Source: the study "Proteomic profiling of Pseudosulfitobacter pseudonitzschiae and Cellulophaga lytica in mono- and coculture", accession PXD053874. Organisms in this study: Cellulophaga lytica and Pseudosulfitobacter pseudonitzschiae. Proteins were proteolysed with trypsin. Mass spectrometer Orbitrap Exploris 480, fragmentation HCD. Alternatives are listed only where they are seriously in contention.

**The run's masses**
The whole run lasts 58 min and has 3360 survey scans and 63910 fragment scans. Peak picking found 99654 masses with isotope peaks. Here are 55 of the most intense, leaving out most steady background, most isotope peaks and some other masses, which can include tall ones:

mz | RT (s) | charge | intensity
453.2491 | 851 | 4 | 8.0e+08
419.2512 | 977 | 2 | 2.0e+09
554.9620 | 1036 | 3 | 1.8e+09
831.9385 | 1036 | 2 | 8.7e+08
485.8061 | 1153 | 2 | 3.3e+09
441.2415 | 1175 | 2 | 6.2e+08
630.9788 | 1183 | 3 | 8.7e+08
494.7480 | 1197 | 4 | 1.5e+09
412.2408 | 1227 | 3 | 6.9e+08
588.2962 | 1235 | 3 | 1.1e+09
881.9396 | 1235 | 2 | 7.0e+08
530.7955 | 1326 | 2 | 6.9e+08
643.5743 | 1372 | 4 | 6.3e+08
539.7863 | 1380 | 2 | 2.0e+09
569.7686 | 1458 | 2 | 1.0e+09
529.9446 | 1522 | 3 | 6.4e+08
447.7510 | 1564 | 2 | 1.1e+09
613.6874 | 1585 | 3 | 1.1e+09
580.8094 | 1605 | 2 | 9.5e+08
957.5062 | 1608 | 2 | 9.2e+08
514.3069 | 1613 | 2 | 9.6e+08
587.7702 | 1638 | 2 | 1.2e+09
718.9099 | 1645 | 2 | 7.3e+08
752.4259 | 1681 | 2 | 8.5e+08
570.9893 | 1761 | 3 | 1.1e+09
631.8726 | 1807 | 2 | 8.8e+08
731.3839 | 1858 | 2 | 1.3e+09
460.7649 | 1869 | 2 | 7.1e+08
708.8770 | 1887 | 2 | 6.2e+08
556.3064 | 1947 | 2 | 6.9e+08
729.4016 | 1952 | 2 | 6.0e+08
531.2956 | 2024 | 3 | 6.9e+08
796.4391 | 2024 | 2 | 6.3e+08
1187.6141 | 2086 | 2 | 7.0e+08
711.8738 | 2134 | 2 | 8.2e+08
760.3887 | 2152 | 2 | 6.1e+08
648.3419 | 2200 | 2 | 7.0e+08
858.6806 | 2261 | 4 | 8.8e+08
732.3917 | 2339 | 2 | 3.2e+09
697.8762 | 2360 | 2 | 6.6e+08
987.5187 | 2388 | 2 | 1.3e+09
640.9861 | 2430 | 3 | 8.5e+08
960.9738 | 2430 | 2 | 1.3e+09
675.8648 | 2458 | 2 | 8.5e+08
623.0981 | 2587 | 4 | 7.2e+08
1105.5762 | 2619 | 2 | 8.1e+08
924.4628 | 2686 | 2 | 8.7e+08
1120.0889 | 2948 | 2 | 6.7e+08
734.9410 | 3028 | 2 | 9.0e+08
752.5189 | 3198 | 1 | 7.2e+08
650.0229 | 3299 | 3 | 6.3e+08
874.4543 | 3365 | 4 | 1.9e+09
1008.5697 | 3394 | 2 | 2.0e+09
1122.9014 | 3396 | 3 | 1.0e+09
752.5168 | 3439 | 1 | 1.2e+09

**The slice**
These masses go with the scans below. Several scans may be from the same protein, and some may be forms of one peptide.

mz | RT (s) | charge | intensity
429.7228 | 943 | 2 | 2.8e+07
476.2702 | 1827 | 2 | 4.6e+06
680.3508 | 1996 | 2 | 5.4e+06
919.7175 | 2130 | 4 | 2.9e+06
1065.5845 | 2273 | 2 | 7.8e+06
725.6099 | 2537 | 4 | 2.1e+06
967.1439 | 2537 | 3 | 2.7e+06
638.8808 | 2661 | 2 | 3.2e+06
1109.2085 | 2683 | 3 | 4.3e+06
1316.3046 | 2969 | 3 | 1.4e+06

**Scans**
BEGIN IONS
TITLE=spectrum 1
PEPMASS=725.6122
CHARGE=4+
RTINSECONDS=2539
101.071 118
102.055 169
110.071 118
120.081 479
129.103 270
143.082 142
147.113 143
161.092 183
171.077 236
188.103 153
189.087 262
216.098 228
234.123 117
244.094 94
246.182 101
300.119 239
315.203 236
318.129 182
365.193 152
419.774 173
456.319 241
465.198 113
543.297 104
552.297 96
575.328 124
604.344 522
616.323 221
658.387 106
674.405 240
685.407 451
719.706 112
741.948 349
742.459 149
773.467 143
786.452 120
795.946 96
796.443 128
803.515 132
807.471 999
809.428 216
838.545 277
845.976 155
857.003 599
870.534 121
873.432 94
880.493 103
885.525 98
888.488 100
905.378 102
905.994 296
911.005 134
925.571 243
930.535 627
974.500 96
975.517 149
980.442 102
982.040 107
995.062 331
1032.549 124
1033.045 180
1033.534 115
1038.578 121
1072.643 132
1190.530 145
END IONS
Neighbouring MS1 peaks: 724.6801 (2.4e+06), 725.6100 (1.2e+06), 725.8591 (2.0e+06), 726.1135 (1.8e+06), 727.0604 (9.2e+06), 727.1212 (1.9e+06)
Peak identities: 147.113 y1; 880.493 y7; 795.946 y13++; 911.005 y15++; 975.517 y16++; 1032.549 y17++; 216.098 b2; 129.103 y1-H2O; 300.119 b3-NH3; 188.103 a2; 101.071 imm(Q); 102.055 imm(E); 110.071 imm(H); 120.081 imm(F); 796.443 y13++ iso1; 1033.045 y17++ iso1
Shortlist:
1. NTTEDQFNEMVNIHFKAPFFLTQK [0.90]
Protein: 3-oxoacyl-(Acyl-carrier-protein) reductase (Celly_2355, F0RGW9)
Likely co-fragmented peptide: HNIPLVVDNTFSPLSILPAK/3 at m/z 725.75, with 315.203 y3; 365.193 b3; 575.328 b5; 773.467 b7; 838.545 y8; 925.571 y9; 1072.643 y10

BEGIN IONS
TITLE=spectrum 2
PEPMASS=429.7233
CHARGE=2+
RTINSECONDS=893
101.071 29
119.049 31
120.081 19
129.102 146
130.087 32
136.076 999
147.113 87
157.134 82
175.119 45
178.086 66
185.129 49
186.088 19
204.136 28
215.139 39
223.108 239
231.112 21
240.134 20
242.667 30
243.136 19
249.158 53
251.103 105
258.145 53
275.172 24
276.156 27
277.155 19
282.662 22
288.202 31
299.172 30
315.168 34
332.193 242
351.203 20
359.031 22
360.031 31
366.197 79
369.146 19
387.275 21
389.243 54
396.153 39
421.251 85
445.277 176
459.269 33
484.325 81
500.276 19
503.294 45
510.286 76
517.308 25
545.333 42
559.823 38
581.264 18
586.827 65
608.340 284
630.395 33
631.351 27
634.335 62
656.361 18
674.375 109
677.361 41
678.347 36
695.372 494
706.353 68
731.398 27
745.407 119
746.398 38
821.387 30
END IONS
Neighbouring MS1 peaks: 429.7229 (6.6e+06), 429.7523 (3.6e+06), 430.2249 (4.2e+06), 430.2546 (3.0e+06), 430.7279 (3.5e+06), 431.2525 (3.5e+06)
Peak identities: 147.113 y1; 275.172 y2; 332.193 y3; 445.277 y4; 608.340 y5; 695.372 y6; 251.103 b2; 129.102 y1-H2O; 130.087 y1-NH3; 258.145 y2-NH3; 315.168 y3-NH3; 677.361 y6-H2O; 678.347 y6-NH3; 396.153 b3-H2O; 223.108 a2; 186.088 internal-GQ; 249.158 internal-YI-CO; 277.155 internal-YI; 299.172 internal-IGQ; 101.071 imm(Q); 136.076 imm(Y)
Shortlist:
1. YSYIGQK [0.99]
Protein: TonB-dependent receptor plug (Celly_0667, F0RBA0)

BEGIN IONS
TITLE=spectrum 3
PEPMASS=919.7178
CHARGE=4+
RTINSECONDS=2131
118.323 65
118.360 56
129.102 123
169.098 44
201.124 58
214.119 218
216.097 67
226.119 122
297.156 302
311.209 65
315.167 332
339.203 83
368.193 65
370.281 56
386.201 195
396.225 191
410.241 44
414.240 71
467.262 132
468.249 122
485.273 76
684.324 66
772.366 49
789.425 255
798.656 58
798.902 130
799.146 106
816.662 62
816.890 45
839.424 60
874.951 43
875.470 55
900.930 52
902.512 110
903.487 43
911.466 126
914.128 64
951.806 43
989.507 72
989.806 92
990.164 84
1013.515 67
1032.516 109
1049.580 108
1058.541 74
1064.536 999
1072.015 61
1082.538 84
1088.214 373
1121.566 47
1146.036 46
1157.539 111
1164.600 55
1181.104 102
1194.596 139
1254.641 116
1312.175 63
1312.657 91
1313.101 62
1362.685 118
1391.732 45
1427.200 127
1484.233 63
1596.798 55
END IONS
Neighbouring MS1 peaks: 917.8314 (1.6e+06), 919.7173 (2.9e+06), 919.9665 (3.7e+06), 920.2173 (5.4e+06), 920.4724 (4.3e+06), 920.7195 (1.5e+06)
Peak identities: 789.425 y8; 902.512 y9; 1049.580 y10; 1164.600 y11; 1391.732 y13; 874.951 y16++; 1181.104 y23++; 1254.641 y24++; 1312.175 y25++; 1362.685 y26++; 1427.200 y27++; 951.806 y27+++; 989.507 y28+++; 1064.536 y31+++; 1088.214 y32+++; 214.119 b2; 315.167 b3; 414.240 b4; 485.273 b5; 297.156 b3-H2O; 396.225 b4-H2O; 467.262 b5-H2O; 468.249 b5-NH3; 169.098 internal-AP; 201.124 internal-TV; 216.097 internal-NT; 226.119 internal-APG; 339.203 internal-PGAI
Shortlist:
1. VNTVAPGAIETDFGGGAVRDNKDLNDFIGSQTALGR [0.90]
Protein: 3-oxoacyl-(Acyl-carrier-protein) reductase (Celly_2355, F0RGW9)

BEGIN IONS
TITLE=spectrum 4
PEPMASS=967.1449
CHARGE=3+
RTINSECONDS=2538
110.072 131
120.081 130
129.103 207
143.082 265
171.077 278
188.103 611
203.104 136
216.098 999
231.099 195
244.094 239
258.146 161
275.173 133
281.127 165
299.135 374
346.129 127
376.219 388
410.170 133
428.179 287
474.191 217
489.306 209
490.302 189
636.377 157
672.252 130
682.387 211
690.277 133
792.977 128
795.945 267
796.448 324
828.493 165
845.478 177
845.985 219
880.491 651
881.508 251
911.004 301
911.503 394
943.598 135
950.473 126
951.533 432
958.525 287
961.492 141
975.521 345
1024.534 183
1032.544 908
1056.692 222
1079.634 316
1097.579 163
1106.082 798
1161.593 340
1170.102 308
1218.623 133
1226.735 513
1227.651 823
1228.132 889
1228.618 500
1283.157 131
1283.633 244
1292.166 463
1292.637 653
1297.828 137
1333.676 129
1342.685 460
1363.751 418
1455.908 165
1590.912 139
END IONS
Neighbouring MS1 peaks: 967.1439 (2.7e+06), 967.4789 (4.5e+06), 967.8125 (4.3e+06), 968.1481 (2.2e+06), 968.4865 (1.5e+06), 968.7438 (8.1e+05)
The same neutral mass as scan 1, in a different charge state and at about the same time. The peaks in common include that scan's b2, y7, y13++, y15++, y16++ and y17++.
Peak identities: 275.173 y2; 376.219 y3; 489.306 y4; 636.377 y5; 880.491 y7; 951.533 y8; 1079.634 y9; 1363.751 y11; 682.387 y11++; 795.945 y13++; 845.478 y14++; 911.004 y15++; 975.521 y16++; 1032.544 y17++; 1106.082 y18++; 1170.102 y19++; 1342.685 y22++; 216.098 b2; 129.103 y1-H2O; 258.146 y2-NH3; 1097.579 y18-NH3++; 1161.593 y19-NH3++; 1218.623 y20-H2O++; 1283.157 y21-H2O++; 1283.633 y21-NH3++; 1333.676 y22-H2O++; 299.135 b3-H2O; 428.179 b4-H2O; 672.252 b6-NH3; 188.103 a2; 203.104 internal-TT; 231.099 internal-TE; 244.094 internal-DQ; 110.072 imm(H); 120.081 imm(F); 796.448 y13++ iso1; 845.985 y14++ iso1; 911.503 y15++ iso1
Shortlist:
1. NTTEDQFNEMVNIHFKAPFFLTQK [0.99]
Protein: 3-oxoacyl-(Acyl-carrier-protein) reductase (Celly_2355, F0RGW9)

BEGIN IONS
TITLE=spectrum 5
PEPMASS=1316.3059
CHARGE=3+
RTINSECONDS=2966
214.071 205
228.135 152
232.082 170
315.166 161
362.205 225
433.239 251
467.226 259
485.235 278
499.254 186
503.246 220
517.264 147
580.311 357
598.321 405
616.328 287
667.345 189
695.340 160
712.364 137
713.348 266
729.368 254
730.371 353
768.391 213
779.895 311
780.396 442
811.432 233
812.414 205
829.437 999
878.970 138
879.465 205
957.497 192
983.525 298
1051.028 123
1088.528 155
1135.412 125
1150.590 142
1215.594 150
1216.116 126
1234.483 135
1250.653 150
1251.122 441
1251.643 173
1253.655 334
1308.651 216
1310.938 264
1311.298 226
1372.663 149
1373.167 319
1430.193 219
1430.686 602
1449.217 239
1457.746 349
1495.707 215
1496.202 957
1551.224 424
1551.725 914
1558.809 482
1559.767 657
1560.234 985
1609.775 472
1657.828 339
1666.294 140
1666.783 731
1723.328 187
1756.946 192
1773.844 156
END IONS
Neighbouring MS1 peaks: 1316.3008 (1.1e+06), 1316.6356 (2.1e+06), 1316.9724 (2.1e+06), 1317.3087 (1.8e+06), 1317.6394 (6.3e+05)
Peak identities: 362.205 y4; 433.239 y5; 580.311 y6; 667.345 y7; 768.391 y8; 983.525 y10; 1253.655 y13; 1457.746 y15; 729.368 y15++; 1558.809 y16; 779.895 y16++; 1657.828 y17; 1756.946 y18; 878.970 y18++; 1150.590 y23++; 1250.653 y25++; 1372.663 y27++; 1430.193 y28++; 1495.707 y29++; 1666.294 y32++; 228.135 b3; 315.166 b4; 503.246 b6; 616.328 b7; 730.371 b8; 829.437 b9; 957.497 b10; 1088.528 b11; 879.465 y9-NH3; 1551.224 y30-NH3++; 485.235 b6-H2O; 598.321 b7-H2O; 712.364 b8-H2O; 713.348 b8-NH3; 811.432 b9-H2O; 812.414 b9-NH3; 780.396 y16++ iso1; 1373.167 y27++ iso1; 1430.686 y28++ iso1; 1551.725 y30-NH3++ iso1
Shortlist:
1. VGASSTINVQMDEDAESLDEVVVTGFGNVSKTSFAGSAK [0.99]
Protein: TonB-dependent receptor plug (Celly_0667, F0RBA0)

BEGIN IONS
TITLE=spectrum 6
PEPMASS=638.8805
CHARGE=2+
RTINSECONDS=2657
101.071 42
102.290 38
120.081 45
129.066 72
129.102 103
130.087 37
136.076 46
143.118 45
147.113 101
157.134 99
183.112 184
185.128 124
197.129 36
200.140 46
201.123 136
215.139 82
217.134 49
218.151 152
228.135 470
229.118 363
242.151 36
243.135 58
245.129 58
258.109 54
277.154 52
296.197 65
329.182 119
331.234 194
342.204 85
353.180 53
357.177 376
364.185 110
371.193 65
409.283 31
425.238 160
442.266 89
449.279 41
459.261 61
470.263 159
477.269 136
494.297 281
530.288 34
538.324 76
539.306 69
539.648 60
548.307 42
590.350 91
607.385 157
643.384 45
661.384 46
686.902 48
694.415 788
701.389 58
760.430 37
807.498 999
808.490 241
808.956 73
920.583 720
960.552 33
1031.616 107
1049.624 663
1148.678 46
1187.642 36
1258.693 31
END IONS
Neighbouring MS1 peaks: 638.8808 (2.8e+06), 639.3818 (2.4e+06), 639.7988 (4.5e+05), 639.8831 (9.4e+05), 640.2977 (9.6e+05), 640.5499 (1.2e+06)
Peak identities: 147.113 y1; 218.151 y2; 331.234 y3; 494.297 y4; 607.385 y5; 694.415 y6; 807.498 y7; 920.583 y8; 1049.624 y9; 129.066 b2; 228.135 b3; 357.177 b4; 470.263 b5; 129.102 y1-H2O; 130.087 y1-NH3; 201.123 y2-NH3; 477.269 y4-NH3; 590.350 y5-NH3; 1031.616 y9-H2O; 101.071 a2; 200.140 a3; 329.182 a4; 442.266 a5; 157.134 internal-LA-CO; 185.128 internal-LA; 215.139 internal-EI-CO; 229.118 internal-VE; 243.135 internal-EI; 277.154 internal-LY; 342.204 internal-VEI; 364.185 internal-SLY; 136.076 imm(Y)
Shortlist:
1. GAVEILSLYLAK [0.99]
Protein: 3-oxoacyl-(Acyl-carrier-protein) reductase (Celly_2355, F0RGW9)

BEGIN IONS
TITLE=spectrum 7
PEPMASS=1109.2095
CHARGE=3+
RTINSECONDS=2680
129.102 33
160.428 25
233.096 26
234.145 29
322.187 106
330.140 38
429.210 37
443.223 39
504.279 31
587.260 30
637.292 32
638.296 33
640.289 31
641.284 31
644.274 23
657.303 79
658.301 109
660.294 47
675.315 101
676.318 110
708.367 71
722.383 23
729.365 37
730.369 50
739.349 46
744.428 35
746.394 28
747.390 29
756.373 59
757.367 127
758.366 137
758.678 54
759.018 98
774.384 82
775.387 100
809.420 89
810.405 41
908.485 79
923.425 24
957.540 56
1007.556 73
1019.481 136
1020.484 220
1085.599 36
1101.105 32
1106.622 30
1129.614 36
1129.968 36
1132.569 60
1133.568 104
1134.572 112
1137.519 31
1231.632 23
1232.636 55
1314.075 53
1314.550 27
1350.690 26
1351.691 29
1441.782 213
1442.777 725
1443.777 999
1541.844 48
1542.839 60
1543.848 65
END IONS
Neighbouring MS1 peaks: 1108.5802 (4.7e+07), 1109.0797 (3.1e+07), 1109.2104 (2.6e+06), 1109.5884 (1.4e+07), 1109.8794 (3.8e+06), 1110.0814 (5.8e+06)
Peak identities: 234.145 y2; 504.279 y5; 708.367 y7; 809.420 y8; 908.485 y9; 1007.556 y10; 1106.622 y11; 1350.690 y13; 744.428 b8; 957.540 b10; 1085.599 b11; 129.102 y1-H2O; 1351.691 y13 iso1
Shortlist:
1. KVGASSTINVQMDEDAESLDEVVVTGFGNVSK [0.90]
Protein: TonB-dependent receptor plug (Celly_0667, F0RBA0)
Likely co-fragmented peptide: TMLGSNAVPIVLPIGDEADFR/2 at m/z 1108.08, with 233.096 b2; 322.187 y2; 637.292 y5; 675.315 b7; 774.384 b8; 1019.481 y9; 1132.569 y10; 1231.632 y11

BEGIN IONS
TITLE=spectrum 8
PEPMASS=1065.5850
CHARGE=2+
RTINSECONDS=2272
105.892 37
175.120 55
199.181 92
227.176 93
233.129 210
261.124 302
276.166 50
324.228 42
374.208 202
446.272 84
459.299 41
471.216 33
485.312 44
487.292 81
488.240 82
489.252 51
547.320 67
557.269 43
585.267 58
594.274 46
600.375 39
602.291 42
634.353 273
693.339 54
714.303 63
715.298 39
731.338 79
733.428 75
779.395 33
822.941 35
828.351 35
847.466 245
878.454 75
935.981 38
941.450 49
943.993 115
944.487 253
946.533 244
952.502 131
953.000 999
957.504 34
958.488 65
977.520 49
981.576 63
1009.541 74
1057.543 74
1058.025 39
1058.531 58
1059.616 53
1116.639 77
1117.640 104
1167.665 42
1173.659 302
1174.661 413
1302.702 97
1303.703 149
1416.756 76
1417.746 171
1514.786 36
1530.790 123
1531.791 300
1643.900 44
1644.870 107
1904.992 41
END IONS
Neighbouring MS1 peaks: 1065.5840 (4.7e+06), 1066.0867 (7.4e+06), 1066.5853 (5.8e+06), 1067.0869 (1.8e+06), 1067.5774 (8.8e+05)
Peak identities: 175.120 y1; 276.166 y2; 446.272 y4; 547.320 y5; 634.353 y6; 847.466 y8; 946.533 y9; 1059.616 y10; 1116.639 y11; 1173.659 y12; 1302.702 y13; 1416.756 y14; 1530.790 y15; 952.502 y18++; 227.176 b2; 324.228 b3; 487.292 b4; 600.375 b5; 957.504 b8; 943.993 y18-NH3++; 199.181 a2; 459.299 a4; 374.208 internal-LPY; 602.291 internal-PYLNN; 731.338 internal-PYLNNE; 944.487 y18-NH3++ iso1; 1117.640 y11 iso1; 1174.661 y12 iso1; 1303.703 y13 iso1
Shortlist:
1. ILPYLNNEGGIVNVSTGLTR [0.99]
Protein: 3-oxoacyl-(Acyl-carrier-protein) reductase (Celly_2355, F0RGW9)

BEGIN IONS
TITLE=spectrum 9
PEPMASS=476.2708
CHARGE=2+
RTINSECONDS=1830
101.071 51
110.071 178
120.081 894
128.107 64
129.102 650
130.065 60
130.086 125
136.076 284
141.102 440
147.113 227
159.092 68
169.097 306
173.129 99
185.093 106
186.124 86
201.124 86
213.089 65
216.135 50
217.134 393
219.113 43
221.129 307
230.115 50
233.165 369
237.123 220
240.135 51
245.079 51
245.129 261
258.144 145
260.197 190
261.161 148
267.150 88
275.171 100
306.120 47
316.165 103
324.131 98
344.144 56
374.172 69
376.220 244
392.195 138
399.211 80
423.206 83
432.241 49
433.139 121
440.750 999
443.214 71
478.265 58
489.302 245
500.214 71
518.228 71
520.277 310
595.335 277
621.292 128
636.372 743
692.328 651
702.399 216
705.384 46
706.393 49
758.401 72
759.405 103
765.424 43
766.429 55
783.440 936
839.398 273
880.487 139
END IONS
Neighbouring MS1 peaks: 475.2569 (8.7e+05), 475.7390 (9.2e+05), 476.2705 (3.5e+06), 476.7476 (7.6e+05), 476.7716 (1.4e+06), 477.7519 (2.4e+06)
Compared with scan 4, this peptide measures about 1947.89 Da lighter. The peaks in common include scan 4's y2, y3, y4, y5 and y7.
Peak identities: 147.113 y1; 275.171 y2; 376.220 y3; 489.302 y4; 636.372 y5; 783.440 y6; 880.487 y7; 440.750 y7++; 169.097 b2; 316.165 b3; 129.102 y1-H2O; 130.086 y1-NH3; 258.144 y2-NH3; 765.424 y6-H2O; 432.241 y7-NH3++; 141.102 a2; 217.134 internal-PF-CO; 230.115 internal-TQ; 233.165 internal-FL-CO; 245.129 internal-PF; 261.161 internal-FL; 392.195 internal-PFF; 101.071 imm(Q); 120.081 imm(F)
Shortlist:
1. APFFLTQK [0.99]
Protein: 3-oxoacyl-(Acyl-carrier-protein) reductase (Celly_2355, F0RGW9)

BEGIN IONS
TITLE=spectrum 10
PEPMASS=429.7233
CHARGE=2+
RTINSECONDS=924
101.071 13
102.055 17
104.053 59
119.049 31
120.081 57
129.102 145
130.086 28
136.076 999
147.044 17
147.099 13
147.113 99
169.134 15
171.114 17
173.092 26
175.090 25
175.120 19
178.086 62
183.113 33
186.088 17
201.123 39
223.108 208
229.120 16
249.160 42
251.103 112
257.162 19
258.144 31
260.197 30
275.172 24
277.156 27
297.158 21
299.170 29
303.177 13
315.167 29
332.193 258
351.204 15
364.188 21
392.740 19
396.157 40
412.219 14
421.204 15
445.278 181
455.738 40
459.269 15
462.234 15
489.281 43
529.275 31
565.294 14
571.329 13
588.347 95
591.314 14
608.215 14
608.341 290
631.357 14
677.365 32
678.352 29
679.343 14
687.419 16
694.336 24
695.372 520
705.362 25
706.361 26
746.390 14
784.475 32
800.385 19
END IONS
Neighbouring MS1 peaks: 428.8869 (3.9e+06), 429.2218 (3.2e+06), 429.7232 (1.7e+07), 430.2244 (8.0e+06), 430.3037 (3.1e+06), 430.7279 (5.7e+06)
Same precursor as scan 2. Recurring here: that scan's b2, y1, y2, y3, y4, y5 and y6.
Peak identities: 147.113 y1; 275.172 y2; 332.193 y3; 445.278 y4; 608.341 y5; 695.372 y6; 251.103 b2; 129.102 y1-H2O; 130.086 y1-NH3; 257.162 y2-H2O; 258.144 y2-NH3; 315.167 y3-NH3; 591.314 y5-NH3; 677.365 y6-H2O; 678.352 y6-NH3; 396.157 b3-H2O; 223.108 a2; 421.204 precursor-NH3++; 171.114 internal-IG; 186.088 internal-GQ; 249.160 internal-YI-CO; 277.156 internal-YI; 299.170 internal-IGQ; 364.188 internal-SYI; 462.234 internal-YIGQ; 101.071 imm(Q); 136.076 imm(Y)
Shortlist:
1. YSYIGQK [0.99]
Protein: TonB-dependent receptor plug (Celly_0667, F0RBA0)

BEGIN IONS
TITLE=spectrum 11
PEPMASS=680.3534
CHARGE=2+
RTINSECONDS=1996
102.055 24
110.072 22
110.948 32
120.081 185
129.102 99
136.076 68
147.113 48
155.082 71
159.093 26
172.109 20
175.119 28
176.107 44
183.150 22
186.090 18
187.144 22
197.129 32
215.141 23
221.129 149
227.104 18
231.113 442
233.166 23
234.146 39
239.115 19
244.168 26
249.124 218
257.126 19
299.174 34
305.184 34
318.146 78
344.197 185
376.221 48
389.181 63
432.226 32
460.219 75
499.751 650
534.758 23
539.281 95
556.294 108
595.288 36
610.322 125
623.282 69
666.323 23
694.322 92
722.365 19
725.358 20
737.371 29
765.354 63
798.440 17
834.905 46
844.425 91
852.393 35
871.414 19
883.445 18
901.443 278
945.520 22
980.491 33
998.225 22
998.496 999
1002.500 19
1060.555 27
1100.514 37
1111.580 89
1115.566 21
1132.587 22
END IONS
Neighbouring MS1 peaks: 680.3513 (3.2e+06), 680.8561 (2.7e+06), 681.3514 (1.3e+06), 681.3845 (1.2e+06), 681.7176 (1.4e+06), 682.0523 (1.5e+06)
Peak identities: 147.113 y1; 234.146 y2; 305.184 y3; 376.221 y4; 539.281 y5; 610.322 y6; 844.425 y8; 901.443 y9; 998.496 y10; 499.751 y10++; 1111.580 y11; 556.294 y11++; 249.124 b2; 129.102 y1-H2O; 980.491 y10-H2O; 231.113 b2-H2O; 344.197 b3-H2O; 221.129 a2; 155.082 internal-PG; 187.144 internal-TL-CO; 197.129 internal-TL-H2O; 215.141 internal-TL; 318.146 internal-PGY; 389.181 internal-PGYA; 460.219 internal-PGYAA; 623.282 internal-PGYAAY; 120.081 imm(F); 136.076 imm(Y)
Shortlist:
1. FTLPGYAAYAASK [0.99]
Protein: 3-oxoacyl-(Acyl-carrier-protein) reductase (Celly_2355, F0RGW9)

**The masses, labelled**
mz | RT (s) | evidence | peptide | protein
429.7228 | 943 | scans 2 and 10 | YSYIGQK | TonB-dependent receptor plug (F0RBA0)
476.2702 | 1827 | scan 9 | APFFLTQK | 3-oxoacyl-(Acyl-carrier-protein) reductase (F0RGW9)
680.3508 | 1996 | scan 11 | FTLPGYAAYAASK | 3-oxoacyl-(Acyl-carrier-protein) reductase (F0RGW9)
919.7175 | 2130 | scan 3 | VNTVAPGAIETDFGGGAVRDNKDLNDFIGSQTALGR | 3-oxoacyl-(Acyl-carrier-protein) reductase (F0RGW9)
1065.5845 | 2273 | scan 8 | ILPYLNNEGGIVNVSTGLTR | 3-oxoacyl-(Acyl-carrier-protein) reductase (F0RGW9)
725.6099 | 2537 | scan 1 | NTTEDQFNEMVNIHFKAPFFLTQK | 3-oxoacyl-(Acyl-carrier-protein) reductase (F0RGW9)
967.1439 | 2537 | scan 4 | NTTEDQFNEMVNIHFKAPFFLTQK | 3-oxoacyl-(Acyl-carrier-protein) reductase (F0RGW9)
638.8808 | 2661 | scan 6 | GAVEILSLYLAK | 3-oxoacyl-(Acyl-carrier-protein) reductase (F0RGW9)
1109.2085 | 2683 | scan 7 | KVGASSTINVQMDEDAESLDEVVVTGFGNVSK | TonB-dependent receptor plug (F0RBA0)
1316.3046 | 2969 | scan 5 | VGASSTINVQMDEDAESLDEVVVTGFGNVSKTSFAGSAK | TonB-dependent receptor plug (F0RBA0)

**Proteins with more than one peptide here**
- Scans 1, 3, 4, 6, 8, 9 and 11: 6 peptides of 3-oxoacyl-(Acyl-carrier-protein) reductase (Celly_2355, F0RGW9). These scans cover residues 106-174 and 183-218 of its 253 residues.
- Scans 2, 5, 7 and 10: 3 peptides of TonB-dependent receptor plug (Celly_0667, F0RBA0). These scans cover residues 73-79 and 84-123 of its 1087 residues.